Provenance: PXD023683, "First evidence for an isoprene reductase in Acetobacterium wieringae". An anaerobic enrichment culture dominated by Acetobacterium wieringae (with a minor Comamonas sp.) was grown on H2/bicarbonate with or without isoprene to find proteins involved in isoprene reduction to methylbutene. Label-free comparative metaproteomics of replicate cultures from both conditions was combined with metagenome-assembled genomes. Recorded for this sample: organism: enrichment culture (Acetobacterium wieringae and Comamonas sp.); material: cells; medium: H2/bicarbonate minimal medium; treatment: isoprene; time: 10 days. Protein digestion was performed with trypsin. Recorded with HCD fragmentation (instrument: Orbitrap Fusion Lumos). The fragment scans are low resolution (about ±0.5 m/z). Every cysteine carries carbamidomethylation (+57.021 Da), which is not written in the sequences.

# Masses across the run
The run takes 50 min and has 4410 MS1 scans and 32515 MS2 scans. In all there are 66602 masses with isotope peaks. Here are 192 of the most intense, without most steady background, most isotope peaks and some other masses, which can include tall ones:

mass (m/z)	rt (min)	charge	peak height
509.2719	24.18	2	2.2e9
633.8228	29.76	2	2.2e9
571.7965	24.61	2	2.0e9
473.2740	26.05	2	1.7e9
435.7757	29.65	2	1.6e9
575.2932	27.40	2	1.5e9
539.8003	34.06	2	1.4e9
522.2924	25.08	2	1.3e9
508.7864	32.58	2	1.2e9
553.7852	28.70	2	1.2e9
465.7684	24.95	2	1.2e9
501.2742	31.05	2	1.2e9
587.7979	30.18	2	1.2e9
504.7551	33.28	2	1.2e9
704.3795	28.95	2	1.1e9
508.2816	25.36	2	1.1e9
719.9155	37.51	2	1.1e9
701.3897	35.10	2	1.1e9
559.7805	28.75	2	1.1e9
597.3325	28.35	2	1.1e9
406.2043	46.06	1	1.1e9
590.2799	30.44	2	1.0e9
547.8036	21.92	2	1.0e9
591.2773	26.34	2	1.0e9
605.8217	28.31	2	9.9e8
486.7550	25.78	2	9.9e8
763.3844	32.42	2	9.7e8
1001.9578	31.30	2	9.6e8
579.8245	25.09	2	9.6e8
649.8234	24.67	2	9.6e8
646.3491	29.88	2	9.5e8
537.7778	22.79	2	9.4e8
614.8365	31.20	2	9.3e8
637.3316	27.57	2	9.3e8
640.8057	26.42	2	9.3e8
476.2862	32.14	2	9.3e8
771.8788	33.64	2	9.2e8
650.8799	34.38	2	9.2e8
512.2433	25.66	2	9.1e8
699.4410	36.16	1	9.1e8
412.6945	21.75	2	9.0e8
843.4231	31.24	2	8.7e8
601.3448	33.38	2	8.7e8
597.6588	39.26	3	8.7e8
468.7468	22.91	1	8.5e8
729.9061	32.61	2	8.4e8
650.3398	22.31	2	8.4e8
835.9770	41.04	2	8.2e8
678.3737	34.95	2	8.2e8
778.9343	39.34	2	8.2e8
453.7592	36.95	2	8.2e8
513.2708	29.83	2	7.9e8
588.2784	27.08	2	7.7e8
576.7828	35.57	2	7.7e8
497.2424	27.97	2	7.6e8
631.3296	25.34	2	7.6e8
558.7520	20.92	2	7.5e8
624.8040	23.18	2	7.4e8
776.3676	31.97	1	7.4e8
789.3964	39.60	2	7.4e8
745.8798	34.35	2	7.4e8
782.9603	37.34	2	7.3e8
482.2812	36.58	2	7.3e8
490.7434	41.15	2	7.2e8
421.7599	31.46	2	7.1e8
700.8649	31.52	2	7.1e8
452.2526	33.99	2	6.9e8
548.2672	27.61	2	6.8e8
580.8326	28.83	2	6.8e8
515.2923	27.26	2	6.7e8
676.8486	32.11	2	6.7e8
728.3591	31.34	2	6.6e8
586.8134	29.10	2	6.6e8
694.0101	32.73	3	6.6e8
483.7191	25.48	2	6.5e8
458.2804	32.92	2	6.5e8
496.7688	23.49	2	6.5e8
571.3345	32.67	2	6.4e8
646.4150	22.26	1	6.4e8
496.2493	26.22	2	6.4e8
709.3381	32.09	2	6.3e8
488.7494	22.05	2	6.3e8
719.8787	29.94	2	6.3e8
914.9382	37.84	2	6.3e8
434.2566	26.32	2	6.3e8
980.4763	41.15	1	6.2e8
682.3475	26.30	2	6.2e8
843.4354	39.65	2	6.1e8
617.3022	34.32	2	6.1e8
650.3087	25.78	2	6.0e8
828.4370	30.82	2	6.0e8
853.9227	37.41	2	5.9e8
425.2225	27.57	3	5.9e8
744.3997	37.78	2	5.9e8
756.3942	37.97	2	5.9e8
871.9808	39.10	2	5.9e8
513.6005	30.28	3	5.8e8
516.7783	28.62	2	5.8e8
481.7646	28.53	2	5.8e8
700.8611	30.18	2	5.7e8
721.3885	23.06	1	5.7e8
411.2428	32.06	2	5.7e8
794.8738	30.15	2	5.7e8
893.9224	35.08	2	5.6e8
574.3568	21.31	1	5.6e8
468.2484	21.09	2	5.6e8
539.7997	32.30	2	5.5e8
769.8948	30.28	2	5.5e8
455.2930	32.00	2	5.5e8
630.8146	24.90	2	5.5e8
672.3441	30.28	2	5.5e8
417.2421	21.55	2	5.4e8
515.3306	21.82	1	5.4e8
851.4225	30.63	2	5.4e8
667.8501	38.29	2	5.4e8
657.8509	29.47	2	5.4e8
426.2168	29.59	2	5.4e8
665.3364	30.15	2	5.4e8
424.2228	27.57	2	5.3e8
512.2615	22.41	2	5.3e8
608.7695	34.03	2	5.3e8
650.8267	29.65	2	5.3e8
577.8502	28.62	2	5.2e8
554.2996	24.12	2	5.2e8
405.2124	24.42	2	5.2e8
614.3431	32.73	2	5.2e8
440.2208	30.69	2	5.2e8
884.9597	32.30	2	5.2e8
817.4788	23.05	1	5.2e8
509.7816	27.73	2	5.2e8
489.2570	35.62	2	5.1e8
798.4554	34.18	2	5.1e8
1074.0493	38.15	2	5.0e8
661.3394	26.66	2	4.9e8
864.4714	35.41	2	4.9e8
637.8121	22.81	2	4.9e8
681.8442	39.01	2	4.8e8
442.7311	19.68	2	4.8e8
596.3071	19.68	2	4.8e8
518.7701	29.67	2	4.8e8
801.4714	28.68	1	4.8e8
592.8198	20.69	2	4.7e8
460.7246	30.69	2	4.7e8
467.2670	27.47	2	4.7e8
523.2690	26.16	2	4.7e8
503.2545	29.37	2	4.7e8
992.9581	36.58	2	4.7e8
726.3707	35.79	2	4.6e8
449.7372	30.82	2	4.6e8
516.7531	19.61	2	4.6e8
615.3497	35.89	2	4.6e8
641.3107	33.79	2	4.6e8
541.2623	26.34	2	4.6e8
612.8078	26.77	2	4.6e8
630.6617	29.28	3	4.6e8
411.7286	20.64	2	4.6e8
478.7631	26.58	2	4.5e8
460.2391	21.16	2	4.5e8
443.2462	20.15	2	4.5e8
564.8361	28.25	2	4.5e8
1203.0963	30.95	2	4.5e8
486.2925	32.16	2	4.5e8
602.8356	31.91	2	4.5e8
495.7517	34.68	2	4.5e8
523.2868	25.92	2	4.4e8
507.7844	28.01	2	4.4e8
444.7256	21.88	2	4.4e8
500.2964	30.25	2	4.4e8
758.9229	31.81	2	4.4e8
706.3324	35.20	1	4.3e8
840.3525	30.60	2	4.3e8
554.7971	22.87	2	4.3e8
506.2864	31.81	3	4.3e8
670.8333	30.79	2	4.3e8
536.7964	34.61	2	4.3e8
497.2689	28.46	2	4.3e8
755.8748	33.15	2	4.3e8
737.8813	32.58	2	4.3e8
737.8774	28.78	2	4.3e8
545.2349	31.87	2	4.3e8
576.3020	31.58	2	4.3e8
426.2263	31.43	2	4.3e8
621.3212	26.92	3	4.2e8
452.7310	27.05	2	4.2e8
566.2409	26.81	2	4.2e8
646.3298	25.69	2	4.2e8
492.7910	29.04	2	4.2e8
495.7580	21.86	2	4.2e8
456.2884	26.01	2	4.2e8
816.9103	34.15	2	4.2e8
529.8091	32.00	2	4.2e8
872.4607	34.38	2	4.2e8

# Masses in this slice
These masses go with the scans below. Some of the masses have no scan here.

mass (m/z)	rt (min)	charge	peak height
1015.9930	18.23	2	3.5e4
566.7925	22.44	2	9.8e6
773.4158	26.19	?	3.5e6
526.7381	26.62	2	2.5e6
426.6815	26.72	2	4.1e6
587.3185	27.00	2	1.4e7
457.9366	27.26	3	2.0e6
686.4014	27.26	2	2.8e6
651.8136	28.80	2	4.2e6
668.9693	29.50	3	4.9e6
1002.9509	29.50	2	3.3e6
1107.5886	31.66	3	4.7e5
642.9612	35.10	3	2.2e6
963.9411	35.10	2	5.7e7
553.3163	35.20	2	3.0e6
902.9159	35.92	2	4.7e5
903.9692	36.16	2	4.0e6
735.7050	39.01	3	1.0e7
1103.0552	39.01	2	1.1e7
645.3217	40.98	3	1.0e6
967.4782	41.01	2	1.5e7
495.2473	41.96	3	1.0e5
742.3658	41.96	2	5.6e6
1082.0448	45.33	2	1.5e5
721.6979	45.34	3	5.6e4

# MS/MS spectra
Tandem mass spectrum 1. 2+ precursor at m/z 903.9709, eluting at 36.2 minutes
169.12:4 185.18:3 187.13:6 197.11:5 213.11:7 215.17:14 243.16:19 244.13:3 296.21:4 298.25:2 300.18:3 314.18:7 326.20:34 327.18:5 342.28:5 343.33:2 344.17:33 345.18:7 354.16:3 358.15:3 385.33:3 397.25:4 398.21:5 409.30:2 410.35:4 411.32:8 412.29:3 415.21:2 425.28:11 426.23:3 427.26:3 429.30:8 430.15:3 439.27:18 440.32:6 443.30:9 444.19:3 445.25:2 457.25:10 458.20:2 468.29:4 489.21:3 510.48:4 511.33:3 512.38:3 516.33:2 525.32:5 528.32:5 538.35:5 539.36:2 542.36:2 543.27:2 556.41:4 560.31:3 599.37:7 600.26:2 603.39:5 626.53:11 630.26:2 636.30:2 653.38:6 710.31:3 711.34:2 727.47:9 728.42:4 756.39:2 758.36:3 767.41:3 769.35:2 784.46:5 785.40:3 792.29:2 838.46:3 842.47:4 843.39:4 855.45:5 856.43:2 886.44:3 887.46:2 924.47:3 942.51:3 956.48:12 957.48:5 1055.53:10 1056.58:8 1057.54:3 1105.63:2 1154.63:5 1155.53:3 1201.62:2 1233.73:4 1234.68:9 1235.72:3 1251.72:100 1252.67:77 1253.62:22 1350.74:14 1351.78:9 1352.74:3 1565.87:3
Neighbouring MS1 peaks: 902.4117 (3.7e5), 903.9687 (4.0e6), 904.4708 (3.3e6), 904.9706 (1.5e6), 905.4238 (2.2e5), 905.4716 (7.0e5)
Explained peaks: 397.25 = y3 +SYK | 468.29 = y4 +A | 599.37 = y5 +M | 727.47 = y6 +Q | 842.47 = y7 +D | 956.48 = y8 +N | 1055.53 = y9 +V | 1154.63 = y10 +V | 1251.72 = y11 +P | 626.53 = y11++ | 1350.74 = y12 +V | 243.16 = b2 +LE | 344.17 = b3 +T | 457.25 = b4 +I | 556.41 = b5 +V | 653.38 = b6 +P | 1233.73 = y11-H2O | 1234.68 = y11-NH3 | 326.20 = b3-H2O | 439.27 = b4-H2O | 538.35 = b5-H2O | 215.17 = a2 | 429.30 = a4 | 458.20 = b4 13C | 539.36 = b5-H2O 13C | 600.26 = y5 13C | 728.42 = y6 13C | 957.48 = y8 13C | 1056.58 = y9 13C | 1155.53 = y10 13C | 1235.72 = y11-NH3 13C | 1252.67 = y11 13C | 1351.78 = y12 13C
First choice: LETIVPVVNDQMASYK - 99%

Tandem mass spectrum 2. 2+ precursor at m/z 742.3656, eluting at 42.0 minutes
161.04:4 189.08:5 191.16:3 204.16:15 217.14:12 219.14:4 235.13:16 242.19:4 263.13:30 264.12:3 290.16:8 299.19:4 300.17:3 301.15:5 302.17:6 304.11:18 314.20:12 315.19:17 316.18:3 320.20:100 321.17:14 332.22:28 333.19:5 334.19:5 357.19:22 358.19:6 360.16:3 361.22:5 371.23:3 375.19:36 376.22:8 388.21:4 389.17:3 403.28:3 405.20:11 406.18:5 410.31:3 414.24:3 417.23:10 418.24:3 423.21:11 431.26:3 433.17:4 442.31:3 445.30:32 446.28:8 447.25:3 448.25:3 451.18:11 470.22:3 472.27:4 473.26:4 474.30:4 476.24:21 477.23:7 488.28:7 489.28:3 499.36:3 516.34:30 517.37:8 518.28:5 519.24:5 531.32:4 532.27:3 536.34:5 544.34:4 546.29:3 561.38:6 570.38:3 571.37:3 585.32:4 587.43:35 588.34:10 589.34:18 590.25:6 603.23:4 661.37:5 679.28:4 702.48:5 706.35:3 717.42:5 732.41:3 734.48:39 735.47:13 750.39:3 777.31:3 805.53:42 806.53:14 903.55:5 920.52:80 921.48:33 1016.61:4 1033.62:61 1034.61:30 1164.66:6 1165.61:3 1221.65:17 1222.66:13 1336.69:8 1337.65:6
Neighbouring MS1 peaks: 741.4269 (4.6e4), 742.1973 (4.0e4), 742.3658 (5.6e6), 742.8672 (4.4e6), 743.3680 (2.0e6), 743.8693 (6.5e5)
Explained peaks: 204.16 = y2 +GK | 332.22 = y3 +Q | 445.30 = y4 +L | 516.34 = y5 +A | 587.43 = y6 +A | 734.48 = y7 +F | 805.53 = y8 +A | 403.28 = y8++ | 920.52 = y9 +D | 1033.62 = y10 +L | 1164.66 = y11 +M | 1221.65 = y12 +G | 1336.69 = y13 +D | 263.13 = b2 +FD | 320.20 = b3 +G | 451.18 = b4 +M | 679.28 = b6 +LD | 750.39 = b7 +A | 1337.65 = b13 | 314.20 = y3-H2O | 315.19 = y3-NH3 | 499.36 = y5-NH3 | 570.38 = y6-NH3 | 717.42 = y7-NH3 | 903.55 = y9-NH3 | 1016.61 = y10-NH3 | 302.17 = b3-H2O | 433.17 = b4-H2O | 546.29 = b5-H2O | 661.37 = b6-H2O | 732.41 = b7-H2O | 235.13 = a2 | 423.21 = a4 | 536.34 = a5 | 446.28 = y4 13C | 588.34 = y6 13C | 735.47 = y7 13C | 806.53 = y8 13C | 921.48 = y9 13C | 1034.61 = y10 13C | 1165.61 = y11 13C | 1222.66 = y12 13C
First choice: FDGMLDAFAALQGK - 99%

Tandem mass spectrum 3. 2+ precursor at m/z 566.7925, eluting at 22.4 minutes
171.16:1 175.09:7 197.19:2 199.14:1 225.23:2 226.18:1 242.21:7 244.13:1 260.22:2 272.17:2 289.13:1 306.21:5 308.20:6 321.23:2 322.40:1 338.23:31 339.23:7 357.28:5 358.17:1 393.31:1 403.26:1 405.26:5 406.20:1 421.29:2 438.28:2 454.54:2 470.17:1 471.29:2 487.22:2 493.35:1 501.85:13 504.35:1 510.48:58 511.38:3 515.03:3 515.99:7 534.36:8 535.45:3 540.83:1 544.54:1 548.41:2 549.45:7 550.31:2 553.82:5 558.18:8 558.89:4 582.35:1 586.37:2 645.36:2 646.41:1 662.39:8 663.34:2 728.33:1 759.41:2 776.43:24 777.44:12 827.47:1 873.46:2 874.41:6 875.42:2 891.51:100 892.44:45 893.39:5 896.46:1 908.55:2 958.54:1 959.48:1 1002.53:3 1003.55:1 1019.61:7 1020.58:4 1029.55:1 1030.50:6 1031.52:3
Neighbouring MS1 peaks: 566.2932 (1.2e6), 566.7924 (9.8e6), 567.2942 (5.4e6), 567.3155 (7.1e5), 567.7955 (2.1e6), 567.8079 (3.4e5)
Explained peaks: 175.09 = y1 +R | 306.21 = y2 +M | 405.26 = y3 +V | 534.36 = y4 +E | 662.39 = y5 +Q | 776.43 = y6 +N | 891.51 = y7 +D | 1019.61 = y8 +K | 510.48 = y8++ | 242.21 = b2 +LK | 357.28 = b3 +D | 471.29 = b4 +N | 759.41 = y6-NH3 | 874.41 = y7-NH3 | 1002.53 = y8-NH3 | 225.23 = b2-NH3 | 558.18 = p-H2O++ | 358.17 = b3 13C | 406.20 = y3 13C | 535.45 = y4 13C | 663.34 = y5 13C | 777.44 = y6 13C | 875.42 = y7-NH3 13C | 892.44 = y7 13C | 1003.55 = y8-NH3 13C | 1020.58 = y8 13C
First choice: LKDNQEVMR - 99%

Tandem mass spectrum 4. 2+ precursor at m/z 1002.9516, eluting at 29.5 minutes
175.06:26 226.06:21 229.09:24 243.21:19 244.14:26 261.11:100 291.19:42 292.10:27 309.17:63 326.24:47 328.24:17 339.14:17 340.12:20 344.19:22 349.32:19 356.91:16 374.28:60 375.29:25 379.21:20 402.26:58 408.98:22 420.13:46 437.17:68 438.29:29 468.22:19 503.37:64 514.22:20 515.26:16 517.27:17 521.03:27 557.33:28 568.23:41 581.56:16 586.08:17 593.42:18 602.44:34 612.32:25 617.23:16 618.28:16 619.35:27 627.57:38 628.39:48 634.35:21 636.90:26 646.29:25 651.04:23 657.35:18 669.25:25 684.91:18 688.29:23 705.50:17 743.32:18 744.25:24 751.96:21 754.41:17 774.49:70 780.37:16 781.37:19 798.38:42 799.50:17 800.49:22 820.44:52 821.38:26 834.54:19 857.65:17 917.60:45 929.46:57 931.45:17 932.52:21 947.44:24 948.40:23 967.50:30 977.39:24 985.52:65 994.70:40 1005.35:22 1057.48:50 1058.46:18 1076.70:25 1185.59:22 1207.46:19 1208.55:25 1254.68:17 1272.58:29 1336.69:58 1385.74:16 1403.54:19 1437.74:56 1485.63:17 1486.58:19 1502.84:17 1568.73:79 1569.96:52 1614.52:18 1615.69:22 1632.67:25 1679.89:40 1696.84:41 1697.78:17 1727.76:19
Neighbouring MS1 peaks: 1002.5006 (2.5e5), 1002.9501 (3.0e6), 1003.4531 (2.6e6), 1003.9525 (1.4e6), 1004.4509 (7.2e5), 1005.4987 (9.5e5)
Explained peaks: 261.11 = y2 +NK | 374.28 = y3 +I | 503.37 = y4 +E | 602.44 = y5 +V | 820.44 = y7 +SM | 1076.70 = y9 +QQ | 1336.69 = y11 +EM | 1437.74 = y12 +T | 1568.73 = y13 +M | 1696.84 = y14 +Q | 917.60 = y15++ +H | 309.17 = b3 +GNH | 437.17 = b4 +Q | 568.23 = b5 +M | 669.25 = b6 +T | 798.38 = b7 +E | 929.46 = b8 +M | 1057.48 = b9 +Q | 1185.59 = b10 +Q | 593.42 = b10++ | 1272.58 = b11 +S | 1403.54 = b12 +M | 751.96 = b13++ +V | 243.21 = y2-H2O | 244.14 = y2-NH3 | 931.45 = y8-NH3 | 291.19 = b3-H2O | 420.13 = b4-NH3 | 780.37 = b7-H2O | 781.37 = b7-NH3 | 1485.63 = b13-NH3 | 1727.76 = b15-NH3 | 799.50 = b7 13C | 821.38 = y7 13C | 1058.46 = b9 13C | 1486.58 = b13-NH3 13C | 1697.78 = y14 13C
First choice: GNHQMTEMQQSMVEINK - 99%

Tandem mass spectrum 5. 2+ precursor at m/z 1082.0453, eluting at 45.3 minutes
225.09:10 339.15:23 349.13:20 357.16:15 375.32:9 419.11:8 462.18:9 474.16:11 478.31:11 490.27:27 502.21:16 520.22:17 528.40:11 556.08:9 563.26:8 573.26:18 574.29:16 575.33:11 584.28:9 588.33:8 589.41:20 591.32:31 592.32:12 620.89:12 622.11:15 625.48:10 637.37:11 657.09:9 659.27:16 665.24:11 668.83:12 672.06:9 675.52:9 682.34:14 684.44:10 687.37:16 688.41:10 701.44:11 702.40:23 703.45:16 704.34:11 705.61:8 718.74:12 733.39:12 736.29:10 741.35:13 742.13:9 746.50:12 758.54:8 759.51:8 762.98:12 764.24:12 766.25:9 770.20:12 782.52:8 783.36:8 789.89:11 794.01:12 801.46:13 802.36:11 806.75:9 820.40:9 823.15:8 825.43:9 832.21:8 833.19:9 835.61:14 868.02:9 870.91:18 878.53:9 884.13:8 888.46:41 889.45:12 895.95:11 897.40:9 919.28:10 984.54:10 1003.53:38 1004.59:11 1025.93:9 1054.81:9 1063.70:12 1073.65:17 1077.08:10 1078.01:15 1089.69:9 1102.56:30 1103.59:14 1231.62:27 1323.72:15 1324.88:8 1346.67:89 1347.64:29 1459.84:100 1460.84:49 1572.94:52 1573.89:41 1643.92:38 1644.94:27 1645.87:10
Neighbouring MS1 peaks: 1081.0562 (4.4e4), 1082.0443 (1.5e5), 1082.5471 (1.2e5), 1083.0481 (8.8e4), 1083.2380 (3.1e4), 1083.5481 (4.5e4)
Explained peaks: 375.32 = y3 +EAR | 490.27 = y4 +D | 589.41 = y5 +V | 702.40 = y6 +L | 801.46 = y7 +V | 888.46 = y8 +S | 1003.53 = y9 +D | 1102.56 = y10 +V | 1231.62 = y11 +E | 1346.67 = y12 +D | 1459.84 = y13 +I | 1572.94 = y14 +I | 1643.92 = y15 +A | 357.16 = b3 +ELN | 520.22 = b4 +Y | 591.32 = b5 +A | 704.34 = b6 +I | 684.44 = y6-H2O | 225.09 = b2-H2O | 339.15 = b3-H2O | 502.21 = b4-H2O | 573.26 = b5-H2O | 687.37 = b6-NH3 | 563.26 = a5 | 592.32 = b5 13C | 889.45 = y8 13C | 1004.59 = y9 13C | 1103.59 = y10 13C | 1347.64 = y12 13C | 1460.84 = y13 13C | 1573.89 = y14 13C | 1644.94 = y15 13C
First choice: ELNYAIIDEVDSVLVDEAR - 99%

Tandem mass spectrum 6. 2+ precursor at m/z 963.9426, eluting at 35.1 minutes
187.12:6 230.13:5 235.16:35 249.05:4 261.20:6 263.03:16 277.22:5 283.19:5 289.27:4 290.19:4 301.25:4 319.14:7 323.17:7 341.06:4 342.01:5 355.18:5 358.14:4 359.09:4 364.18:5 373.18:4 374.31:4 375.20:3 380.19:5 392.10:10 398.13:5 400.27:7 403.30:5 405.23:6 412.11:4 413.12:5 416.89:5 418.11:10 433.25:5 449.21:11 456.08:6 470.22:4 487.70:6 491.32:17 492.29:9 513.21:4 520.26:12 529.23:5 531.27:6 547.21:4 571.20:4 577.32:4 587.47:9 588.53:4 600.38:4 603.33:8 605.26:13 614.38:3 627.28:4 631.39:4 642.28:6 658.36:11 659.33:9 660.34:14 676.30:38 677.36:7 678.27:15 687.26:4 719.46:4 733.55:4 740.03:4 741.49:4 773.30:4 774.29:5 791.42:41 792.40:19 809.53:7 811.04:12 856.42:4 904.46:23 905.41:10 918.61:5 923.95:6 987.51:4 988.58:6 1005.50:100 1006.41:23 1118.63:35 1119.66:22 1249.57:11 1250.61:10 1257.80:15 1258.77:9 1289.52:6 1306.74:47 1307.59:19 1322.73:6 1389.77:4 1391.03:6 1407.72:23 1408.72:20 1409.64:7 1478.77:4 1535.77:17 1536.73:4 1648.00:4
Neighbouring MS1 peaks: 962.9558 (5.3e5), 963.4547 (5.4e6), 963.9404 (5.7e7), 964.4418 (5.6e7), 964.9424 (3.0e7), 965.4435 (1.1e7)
Explained peaks: 319.14 = y3 +ATK | 491.32 = y5 +GD | 605.26 = y6 +N | 676.30 = y7 +A | 791.42 = y8 +D | 904.46 = y9 +I | 1005.50 = y10 +T | 1118.63 = y11 +I | 1249.57 = y12 +M | 1306.74 = y13 +G | 1407.72 = y14 +T | 1478.77 = y15 +A | 740.03 = y15++ | 1535.77 = y16 +G | 263.03 = b2 +DF | 392.10 = b3 +E | 449.21 = b4 +G | 520.26 = b5 +A | 678.27 = b7 +TG | 1322.73 = b13 | 230.13 = y2-H2O | 301.25 = y3-H2O | 658.36 = y7-H2O | 773.30 = y8-H2O | 774.29 = y8-NH3 | 987.51 = y10-H2O | 988.58 = y10-NH3 | 1389.77 = y14-H2O | 603.33 = b6-H2O | 660.34 = b7-H2O | 235.16 = a2 | 364.18 = a3 | 677.36 = y7 13C | 792.40 = y8 13C | 905.41 = y9 13C | 1006.41 = y10 13C | 1119.66 = y11 13C | 1250.61 = y12 13C | 1307.59 = y13 13C | 1408.72 = y14 13C | 1536.73 = y16 13C
First choice: DFEGATGMITIDANGDATK - 99%

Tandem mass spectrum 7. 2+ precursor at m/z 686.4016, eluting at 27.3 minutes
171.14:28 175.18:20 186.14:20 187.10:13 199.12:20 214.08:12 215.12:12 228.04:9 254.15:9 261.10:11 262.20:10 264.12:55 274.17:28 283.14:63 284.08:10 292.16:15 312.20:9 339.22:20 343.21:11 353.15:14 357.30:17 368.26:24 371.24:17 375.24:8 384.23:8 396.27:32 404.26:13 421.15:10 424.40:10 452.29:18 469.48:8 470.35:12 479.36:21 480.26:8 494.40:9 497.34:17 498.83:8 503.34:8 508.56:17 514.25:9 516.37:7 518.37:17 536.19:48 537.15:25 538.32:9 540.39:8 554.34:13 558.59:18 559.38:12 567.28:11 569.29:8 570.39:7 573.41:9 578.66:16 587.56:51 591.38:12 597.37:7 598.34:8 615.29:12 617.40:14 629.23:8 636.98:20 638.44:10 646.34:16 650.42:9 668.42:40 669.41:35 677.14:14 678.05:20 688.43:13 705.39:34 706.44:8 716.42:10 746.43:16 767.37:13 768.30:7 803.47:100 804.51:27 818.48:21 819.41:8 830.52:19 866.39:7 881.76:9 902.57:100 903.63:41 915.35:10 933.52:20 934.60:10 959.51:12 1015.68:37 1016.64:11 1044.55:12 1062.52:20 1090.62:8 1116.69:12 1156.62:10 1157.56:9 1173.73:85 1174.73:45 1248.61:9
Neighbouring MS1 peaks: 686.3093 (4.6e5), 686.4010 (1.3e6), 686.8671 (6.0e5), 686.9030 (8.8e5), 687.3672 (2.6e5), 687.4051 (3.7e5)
Explained peaks: 175.18 = y1 +R | 404.26 = y3 +TK | 503.34 = y4 +V | 746.43 = y6 +NE | 803.47 = y7 +G | 902.57 = y8 +V | 1015.68 = y9 +I | 508.56 = y9++ | 1116.69 = y10 +T | 1173.73 = y11 +G | 587.56 = y11++ | 636.98 = y12++ +V | 199.12 = b2 +VV | 357.30 = b4 +GT | 470.35 = b5 +I | 339.22 = b4-H2O | 171.14 = a2 | 804.51 = y7 13C | 903.63 = y8 13C | 1016.64 = y9 13C | 1174.73 = y11 13C
First choice: VVGTIVGNEVTKR - 99%

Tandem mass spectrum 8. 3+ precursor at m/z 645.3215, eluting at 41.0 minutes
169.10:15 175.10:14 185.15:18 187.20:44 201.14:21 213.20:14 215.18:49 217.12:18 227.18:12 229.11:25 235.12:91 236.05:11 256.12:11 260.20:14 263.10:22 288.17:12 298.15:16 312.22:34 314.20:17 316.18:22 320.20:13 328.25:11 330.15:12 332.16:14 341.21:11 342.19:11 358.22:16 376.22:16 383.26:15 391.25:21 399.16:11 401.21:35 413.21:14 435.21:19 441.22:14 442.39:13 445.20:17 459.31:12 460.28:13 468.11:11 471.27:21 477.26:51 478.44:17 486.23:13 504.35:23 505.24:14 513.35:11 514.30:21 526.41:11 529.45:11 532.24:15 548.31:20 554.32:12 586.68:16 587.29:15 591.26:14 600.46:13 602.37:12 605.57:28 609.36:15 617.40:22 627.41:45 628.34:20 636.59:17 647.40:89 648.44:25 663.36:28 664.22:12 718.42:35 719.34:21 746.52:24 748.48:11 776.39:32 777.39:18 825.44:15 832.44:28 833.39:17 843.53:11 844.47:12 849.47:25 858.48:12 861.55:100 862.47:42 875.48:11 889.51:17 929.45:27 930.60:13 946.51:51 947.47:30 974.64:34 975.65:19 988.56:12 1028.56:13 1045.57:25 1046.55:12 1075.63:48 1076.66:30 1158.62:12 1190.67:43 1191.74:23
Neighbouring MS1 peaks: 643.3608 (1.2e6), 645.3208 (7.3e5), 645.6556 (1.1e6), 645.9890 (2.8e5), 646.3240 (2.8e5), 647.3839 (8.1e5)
Explained peaks: 376.22 = y3 +NDK | 477.26 = y4 +T | 647.40 = y6 +GI | 718.42 = y7 +A | 832.44 = y8 +N | 946.51 = y9 +N | 1045.57 = y10 +V | 1158.62 = y11 +L | 636.59 = y12++ +I | 263.10 = b2 +DF | 320.20 = b3 +G | 435.21 = b4 +D | 548.31 = b5 +L | 663.36 = b6 +D | 776.39 = b7 +I | 889.51 = b8 +L | 988.56 = b9 +V | 358.22 = y3-H2O | 459.31 = y4-H2O | 460.28 = y4-NH3 | 235.12 = a2 | 478.44 = y4 13C | 648.44 = y6 13C | 664.22 = b6 13C | 719.34 = y7 13C | 777.39 = b7 13C | 833.39 = y8 13C | 947.47 = y9 13C | 1046.55 = y10 13C
First choice: DFGDLDILVNNAGITNDK - 99%

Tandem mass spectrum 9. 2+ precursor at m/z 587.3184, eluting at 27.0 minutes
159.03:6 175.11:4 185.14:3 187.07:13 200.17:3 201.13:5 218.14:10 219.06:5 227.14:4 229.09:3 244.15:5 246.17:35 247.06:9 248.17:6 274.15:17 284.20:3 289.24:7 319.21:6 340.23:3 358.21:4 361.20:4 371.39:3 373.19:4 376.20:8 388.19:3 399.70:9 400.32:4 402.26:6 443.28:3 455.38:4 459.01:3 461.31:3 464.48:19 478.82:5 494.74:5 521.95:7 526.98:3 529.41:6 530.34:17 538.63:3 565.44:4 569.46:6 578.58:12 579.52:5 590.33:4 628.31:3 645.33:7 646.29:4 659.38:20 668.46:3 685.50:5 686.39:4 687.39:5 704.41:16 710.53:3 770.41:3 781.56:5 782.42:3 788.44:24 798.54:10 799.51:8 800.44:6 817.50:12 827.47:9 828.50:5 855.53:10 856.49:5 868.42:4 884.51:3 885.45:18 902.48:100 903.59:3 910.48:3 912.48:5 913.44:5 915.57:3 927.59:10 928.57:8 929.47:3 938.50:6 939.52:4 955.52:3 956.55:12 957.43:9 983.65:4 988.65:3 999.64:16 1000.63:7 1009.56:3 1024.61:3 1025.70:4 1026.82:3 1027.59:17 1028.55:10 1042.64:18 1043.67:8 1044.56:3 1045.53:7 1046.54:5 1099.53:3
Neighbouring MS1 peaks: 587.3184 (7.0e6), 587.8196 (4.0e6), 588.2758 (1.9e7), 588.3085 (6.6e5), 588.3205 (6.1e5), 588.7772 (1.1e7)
Explained peaks: 218.14 = y2 +AK | 319.21 = y3 +T | 529.41 = y5 +PI | 685.50 = y6 +R | 798.54 = y7 +I | 399.70 = y7++ | 927.59 = y8 +E | 464.48 = y8++ | 1042.64 = y9 +D | 247.06 = b2 +MD | 376.20 = b3 +E | 645.33 = b5 +IR | 855.53 = b7 +PI | 956.55 = b8 +T | 1027.59 = b9 +A | 200.17 = y2-H2O | 201.13 = y2-NH3 | 668.46 = y6-NH3 | 781.56 = y7-NH3 | 1024.61 = y9-H2O | 229.09 = b2-H2O | 358.21 = b3-H2O | 628.31 = b5-NH3 | 938.50 = b8-H2O | 1009.56 = b9-H2O | 461.31 = a4 | 827.47 = a7 | 578.58 = p-H2O++ | 782.42 = y7-NH3 13C | 856.49 = b7 13C | 957.43 = b8 13C | 1028.55 = b9 13C | 1043.67 = y9 13C
First choice: MDEIRPITAK - 99%

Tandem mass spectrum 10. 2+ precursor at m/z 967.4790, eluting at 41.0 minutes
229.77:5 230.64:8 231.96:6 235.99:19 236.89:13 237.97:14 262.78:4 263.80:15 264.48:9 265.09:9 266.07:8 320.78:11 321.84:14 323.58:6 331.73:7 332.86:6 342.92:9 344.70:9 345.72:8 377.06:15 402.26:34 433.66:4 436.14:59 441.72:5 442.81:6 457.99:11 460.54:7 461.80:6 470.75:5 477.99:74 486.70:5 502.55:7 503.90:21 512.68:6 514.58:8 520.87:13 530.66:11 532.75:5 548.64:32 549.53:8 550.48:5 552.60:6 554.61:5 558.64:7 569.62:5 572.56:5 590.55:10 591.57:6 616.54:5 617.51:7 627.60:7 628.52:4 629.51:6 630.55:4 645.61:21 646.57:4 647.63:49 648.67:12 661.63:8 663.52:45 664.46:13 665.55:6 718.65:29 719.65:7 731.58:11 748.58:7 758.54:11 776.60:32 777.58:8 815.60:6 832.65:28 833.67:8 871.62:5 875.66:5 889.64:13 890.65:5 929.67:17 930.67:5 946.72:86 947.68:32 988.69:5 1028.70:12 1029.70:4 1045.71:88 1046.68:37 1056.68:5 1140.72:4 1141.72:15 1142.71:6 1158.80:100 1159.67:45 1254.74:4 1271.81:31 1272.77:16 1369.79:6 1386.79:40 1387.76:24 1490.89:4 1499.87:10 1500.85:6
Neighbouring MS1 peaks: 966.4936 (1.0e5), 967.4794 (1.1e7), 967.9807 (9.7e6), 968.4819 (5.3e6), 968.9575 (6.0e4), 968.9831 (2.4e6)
The same neutral mass as scan 8, in a different charge state and at about the same time. Recurring here: that scan's b8, b9, y6, y7, y8, y9, y10 and y11.
Explained peaks: 590.55 = y5 | 647.63 = y6 +G | 718.65 = y7 +A | 832.65 = y8 +N | 946.72 = y9 +N | 1045.71 = y10 +V | 1158.80 = y11 +L | 1271.81 = y12 +I | 1386.79 = y13 +D | 548.64 = b5 | 663.52 = b6 +D | 776.60 = b7 +I | 889.64 = b8 +L | 988.69 = b9 +V | 572.56 = y5-H2O | 629.51 = y6-H2O | 815.60 = y8-NH3 | 929.67 = y9-NH3 | 1028.70 = y10-NH3 | 514.58 = y10-H2O++ | 1141.72 = y11-NH3 | 645.61 = b6-H2O | 758.54 = b7-H2O | 871.62 = b8-H2O | 748.58 = a7 | 549.53 = b5 13C | 646.57 = b6-H2O 13C | 648.67 = y6 13C | 664.46 = b6 13C | 719.65 = y7 13C | 777.58 = b7 13C | 833.67 = y8 13C | 890.65 = b8 13C | 930.67 = y9-NH3 13C | 947.68 = y9 13C | 1029.70 = y10-NH3 13C | 1046.68 = y10 13C | 1142.71 = y11-NH3 13C | 1159.67 = y11 13C | 1272.77 = y12 13C | 1387.76 = y13 13C
First choice: DFGDLDILVNNAGITNDK - 99%

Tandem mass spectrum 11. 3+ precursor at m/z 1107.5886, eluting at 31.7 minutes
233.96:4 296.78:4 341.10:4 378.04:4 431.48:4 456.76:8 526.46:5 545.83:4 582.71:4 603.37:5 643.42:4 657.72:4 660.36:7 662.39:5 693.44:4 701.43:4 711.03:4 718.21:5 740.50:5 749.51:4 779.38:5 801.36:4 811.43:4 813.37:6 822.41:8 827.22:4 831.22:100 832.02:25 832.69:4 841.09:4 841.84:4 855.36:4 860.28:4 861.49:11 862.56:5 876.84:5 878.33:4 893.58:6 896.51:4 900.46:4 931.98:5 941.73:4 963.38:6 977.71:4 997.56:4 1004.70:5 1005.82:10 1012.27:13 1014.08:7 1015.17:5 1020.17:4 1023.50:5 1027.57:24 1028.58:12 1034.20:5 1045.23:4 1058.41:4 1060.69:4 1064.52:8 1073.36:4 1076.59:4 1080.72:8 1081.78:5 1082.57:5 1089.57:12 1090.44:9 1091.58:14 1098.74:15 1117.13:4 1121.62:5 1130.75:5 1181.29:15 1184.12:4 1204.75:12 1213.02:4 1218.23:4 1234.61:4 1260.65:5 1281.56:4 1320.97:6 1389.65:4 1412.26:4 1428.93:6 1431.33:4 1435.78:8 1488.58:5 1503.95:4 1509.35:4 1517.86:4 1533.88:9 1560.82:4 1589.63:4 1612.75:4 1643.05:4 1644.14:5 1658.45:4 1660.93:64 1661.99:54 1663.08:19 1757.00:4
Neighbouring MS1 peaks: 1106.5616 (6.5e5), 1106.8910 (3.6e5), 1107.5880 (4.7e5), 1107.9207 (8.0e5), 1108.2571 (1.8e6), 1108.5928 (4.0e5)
Explained peaks: nothing assigned
First choice: none found

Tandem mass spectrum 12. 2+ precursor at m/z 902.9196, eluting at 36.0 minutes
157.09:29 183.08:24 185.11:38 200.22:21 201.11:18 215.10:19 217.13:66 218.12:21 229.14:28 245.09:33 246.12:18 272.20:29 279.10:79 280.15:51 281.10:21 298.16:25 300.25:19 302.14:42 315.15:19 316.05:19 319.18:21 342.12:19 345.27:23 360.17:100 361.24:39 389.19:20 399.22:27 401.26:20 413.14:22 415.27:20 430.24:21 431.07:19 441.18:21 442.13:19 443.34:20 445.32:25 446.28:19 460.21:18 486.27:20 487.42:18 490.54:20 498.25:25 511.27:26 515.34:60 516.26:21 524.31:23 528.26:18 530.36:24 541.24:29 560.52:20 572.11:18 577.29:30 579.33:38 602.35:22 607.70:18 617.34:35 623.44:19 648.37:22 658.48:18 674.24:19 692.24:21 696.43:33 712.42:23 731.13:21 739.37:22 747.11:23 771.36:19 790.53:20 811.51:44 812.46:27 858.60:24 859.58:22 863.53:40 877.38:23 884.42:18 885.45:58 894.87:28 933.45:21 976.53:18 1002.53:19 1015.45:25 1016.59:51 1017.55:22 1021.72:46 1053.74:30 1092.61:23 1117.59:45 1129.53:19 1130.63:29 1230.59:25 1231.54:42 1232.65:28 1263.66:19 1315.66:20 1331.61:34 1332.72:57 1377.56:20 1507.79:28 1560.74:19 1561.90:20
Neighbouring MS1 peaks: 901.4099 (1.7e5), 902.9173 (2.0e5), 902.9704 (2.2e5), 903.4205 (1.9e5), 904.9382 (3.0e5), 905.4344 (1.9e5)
Explained peaks: 577.29 = y5 | 648.37 = y6 +A | 811.51 = y7 +Y | 1015.45 = y9 +GF | 1130.63 = y10 +N[+0.9840] | 1231.54 = y11 +T | 1332.72 = y12 +T | 1560.74 = y14 +DL | 245.09 = b2 +MI | 360.17 = b3 +D | 1315.66 = b12 | 229.14 = y2-NH3 | 342.12 = b3-H2O | 976.53 = b9-H2O | 217.13 = a2 | 445.32 = a4 | 1129.53 = a10 | 812.46 = y7 13C | 1232.65 = y11 13C | 1561.90 = y14 13C
First choice: MIDLTTN[+0.9840]GFYASDEVK - 90%

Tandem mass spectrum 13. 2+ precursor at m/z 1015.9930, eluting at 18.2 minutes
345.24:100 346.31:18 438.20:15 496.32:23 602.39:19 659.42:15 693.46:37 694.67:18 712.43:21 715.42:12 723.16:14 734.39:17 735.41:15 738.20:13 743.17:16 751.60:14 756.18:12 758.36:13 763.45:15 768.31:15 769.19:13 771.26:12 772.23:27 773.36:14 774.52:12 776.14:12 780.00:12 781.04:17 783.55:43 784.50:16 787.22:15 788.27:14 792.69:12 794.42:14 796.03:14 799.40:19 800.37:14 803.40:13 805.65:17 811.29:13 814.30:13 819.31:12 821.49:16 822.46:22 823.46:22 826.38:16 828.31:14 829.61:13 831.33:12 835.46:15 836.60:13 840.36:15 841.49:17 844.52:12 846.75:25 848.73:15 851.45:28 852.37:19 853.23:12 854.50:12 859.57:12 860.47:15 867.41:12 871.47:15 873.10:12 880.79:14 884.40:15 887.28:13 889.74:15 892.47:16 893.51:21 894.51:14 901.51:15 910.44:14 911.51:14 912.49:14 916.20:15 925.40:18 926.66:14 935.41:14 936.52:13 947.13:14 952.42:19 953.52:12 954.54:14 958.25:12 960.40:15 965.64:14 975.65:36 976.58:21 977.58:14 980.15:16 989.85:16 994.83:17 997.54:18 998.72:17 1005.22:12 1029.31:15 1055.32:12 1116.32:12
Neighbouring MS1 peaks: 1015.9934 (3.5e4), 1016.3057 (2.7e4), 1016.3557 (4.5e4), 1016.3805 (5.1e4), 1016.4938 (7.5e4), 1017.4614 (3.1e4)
Explained peaks: nothing assigned
First choice: unknown

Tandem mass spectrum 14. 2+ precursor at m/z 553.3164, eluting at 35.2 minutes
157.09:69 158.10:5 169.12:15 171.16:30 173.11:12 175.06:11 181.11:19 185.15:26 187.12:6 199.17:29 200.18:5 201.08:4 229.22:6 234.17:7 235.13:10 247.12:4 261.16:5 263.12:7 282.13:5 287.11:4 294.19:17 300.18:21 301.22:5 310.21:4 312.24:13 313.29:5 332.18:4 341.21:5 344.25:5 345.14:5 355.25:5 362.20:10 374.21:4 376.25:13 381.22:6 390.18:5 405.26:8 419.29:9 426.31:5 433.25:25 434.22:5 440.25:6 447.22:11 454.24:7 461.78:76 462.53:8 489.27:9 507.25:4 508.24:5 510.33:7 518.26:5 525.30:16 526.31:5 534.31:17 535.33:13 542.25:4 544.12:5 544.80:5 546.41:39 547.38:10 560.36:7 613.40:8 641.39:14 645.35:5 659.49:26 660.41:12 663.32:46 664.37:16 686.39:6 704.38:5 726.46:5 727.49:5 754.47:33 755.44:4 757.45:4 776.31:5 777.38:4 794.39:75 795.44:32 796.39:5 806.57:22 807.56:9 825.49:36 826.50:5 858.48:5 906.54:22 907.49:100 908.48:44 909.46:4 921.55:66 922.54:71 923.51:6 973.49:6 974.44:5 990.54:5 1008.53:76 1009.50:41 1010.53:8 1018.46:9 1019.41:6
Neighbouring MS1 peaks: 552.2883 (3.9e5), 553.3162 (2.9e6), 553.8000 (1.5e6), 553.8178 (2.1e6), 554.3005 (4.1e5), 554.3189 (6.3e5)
Explained peaks: 234.17 = y2 +SK | 362.20 = y3 +Q | 433.25 = y4 +A | 546.41 = y5 +I | 659.49 = y6 +I | 806.57 = y7 +F | 921.55 = y8 +D | 185.15 = b2 +AI | 300.18 = b3 +D | 447.22 = b4 +F | 560.36 = b5 +I | 344.25 = y3-H2O | 641.39 = y6-H2O | 282.13 = b3-H2O | 542.25 = b5-H2O | 726.46 = b7-H2O | 157.09 = a2 | 419.29 = a4 | 434.22 = y4 13C | 547.38 = y5 13C | 660.41 = y6 13C | 807.56 = y7 13C
First choice: AIDFIIAQSK - 99%

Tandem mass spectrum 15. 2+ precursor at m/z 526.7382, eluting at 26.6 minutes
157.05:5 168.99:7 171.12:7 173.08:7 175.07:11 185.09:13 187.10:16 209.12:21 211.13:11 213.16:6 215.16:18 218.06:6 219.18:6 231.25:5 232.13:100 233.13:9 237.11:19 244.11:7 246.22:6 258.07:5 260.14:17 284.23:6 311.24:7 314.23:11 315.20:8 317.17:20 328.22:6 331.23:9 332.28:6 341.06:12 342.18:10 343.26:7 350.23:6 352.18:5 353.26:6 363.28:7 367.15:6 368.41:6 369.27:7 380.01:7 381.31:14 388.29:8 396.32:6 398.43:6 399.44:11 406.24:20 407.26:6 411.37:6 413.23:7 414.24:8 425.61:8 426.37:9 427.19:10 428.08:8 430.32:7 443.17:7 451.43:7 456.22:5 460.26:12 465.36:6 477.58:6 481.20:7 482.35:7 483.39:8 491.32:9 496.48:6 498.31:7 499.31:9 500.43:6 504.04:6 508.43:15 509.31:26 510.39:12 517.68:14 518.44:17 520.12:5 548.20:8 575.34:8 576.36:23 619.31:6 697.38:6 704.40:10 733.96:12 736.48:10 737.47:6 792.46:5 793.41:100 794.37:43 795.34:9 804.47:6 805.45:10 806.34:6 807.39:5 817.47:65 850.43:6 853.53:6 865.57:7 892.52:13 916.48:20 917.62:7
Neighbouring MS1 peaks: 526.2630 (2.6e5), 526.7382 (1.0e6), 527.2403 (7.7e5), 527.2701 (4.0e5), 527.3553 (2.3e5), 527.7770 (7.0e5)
Explained peaks: 246.22 = y2 +VK | 406.24 = y3 +C | 576.36 = y5 +GI | 736.48 = y6 +C | 793.41 = y7 +G | 892.52 = y8 +V | 260.14 = b2 +CV | 317.17 = b3 +G | 232.13 = a2 | 619.31 = a6 | 517.68 = p-H2O++ | 407.26 = y3 13C | 737.47 = y6 13C | 794.37 = y7 13C
First choice: CVGCGICVK - 95%

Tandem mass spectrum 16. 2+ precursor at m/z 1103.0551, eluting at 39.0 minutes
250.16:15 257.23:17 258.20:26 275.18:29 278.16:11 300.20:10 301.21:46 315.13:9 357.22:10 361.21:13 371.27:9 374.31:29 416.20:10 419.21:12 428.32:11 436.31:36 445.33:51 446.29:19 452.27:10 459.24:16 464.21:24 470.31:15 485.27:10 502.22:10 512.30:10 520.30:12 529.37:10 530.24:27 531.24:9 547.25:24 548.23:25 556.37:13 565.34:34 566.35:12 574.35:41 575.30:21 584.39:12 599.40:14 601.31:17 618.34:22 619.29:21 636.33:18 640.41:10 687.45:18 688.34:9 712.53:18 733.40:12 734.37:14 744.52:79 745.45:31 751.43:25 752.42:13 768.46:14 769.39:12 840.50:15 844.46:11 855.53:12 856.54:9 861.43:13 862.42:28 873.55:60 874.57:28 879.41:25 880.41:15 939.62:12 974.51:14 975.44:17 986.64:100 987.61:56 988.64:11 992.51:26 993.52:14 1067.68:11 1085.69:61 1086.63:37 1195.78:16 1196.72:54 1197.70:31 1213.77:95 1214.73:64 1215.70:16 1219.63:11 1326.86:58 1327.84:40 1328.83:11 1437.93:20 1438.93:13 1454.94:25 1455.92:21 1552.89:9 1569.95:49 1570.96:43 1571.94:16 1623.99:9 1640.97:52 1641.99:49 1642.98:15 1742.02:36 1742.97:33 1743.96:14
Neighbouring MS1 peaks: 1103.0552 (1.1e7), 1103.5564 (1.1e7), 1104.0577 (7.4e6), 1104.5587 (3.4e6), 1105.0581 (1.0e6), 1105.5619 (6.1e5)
Explained peaks: 275.18 = y2 +QK | 374.31 = y3 +V | 445.33 = y4 +A | 574.35 = y5 +E | 687.45 = y6 +L | 744.52 = y7 +G | 873.55 = y8 +E | 986.64 = y9 +L | 1085.69 = y10 +V | 1213.77 = y11 +Q | 1326.86 = y12 +I | 1454.94 = y13 +Q | 1569.95 = y14 +D | 1640.97 = y15 +A | 1742.02 = y16 +T | 301.21 = b3 +ADN | 464.21 = b4 +Y | 565.34 = b5 +T | 636.33 = b6 +A | 751.43 = b7 +D | 879.41 = b8 +Q | 992.51 = b9 +I | 1219.63 = b11 +QV | 257.23 = y2-H2O | 258.20 = y2-NH3 | 428.32 = y4-NH3 | 556.37 = y5-H2O | 855.53 = y8-H2O | 1195.78 = y11-H2O | 1196.72 = y11-NH3 | 1552.89 = y14-NH3 | 547.25 = b5-H2O | 548.23 = b5-NH3 | 618.34 = b6-H2O | 733.40 = b7-H2O | 734.37 = b7-NH3 | 861.43 = b8-H2O | 862.42 = b8-NH3 | 974.51 = b9-H2O | 975.44 = b9-NH3 | 436.31 = a4 | 1067.68 = y10-H2O or y19++ | 566.35 = b5 13C | 688.34 = y6 13C | 745.45 = y7 13C | 752.42 = b7 13C | 874.57 = y8 13C | 880.41 = b8 13C | 987.61 = y9 13C | 993.52 = b9 13C | 1086.63 = y10 13C | 1197.70 = y11-NH3 13C | 1214.73 = y11 13C | 1327.84 = y12 13C | 1455.92 = y13 13C | 1570.96 = y14 13C | 1641.99 = y15 13C | 1742.97 = y16 13C
First choice: ADNYTADQIQVLEGLEAVQK - 99%

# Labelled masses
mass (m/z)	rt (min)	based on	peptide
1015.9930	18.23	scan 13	unknown
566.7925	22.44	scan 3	LKDNQEVMR
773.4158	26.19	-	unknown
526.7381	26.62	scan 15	CVGCGICVK
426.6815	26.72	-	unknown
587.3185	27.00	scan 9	MDEIRPITAK
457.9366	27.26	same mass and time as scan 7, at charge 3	VVGTIVGNEVTKR
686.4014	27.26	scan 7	VVGTIVGNEVTKR
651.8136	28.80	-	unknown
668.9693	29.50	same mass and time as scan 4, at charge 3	GNHQMTEMQQSMVEINK
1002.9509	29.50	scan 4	GNHQMTEMQQSMVEINK
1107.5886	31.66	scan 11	unknown
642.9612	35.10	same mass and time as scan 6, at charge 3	DFEGATGMITIDANGDATK
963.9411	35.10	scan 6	DFEGATGMITIDANGDATK
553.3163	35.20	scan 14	AIDFIIAQSK
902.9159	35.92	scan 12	MIDLTTN[+0.9840]GFYASDEVK
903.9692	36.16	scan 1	LETIVPVVNDQMASYK
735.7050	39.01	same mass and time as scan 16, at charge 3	ADNYTADQIQVLEGLEAVQK
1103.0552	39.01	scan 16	ADNYTADQIQVLEGLEAVQK
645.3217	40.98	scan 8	DFGDLDILVNNAGITNDK
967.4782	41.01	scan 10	DFGDLDILVNNAGITNDK
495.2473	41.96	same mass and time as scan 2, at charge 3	FDGMLDAFAALQGK
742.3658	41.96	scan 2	FDGMLDAFAALQGK
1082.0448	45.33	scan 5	ELNYAIIDEVDSVLVDEAR
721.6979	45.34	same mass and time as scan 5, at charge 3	ELNYAIIDEVDSVLVDEAR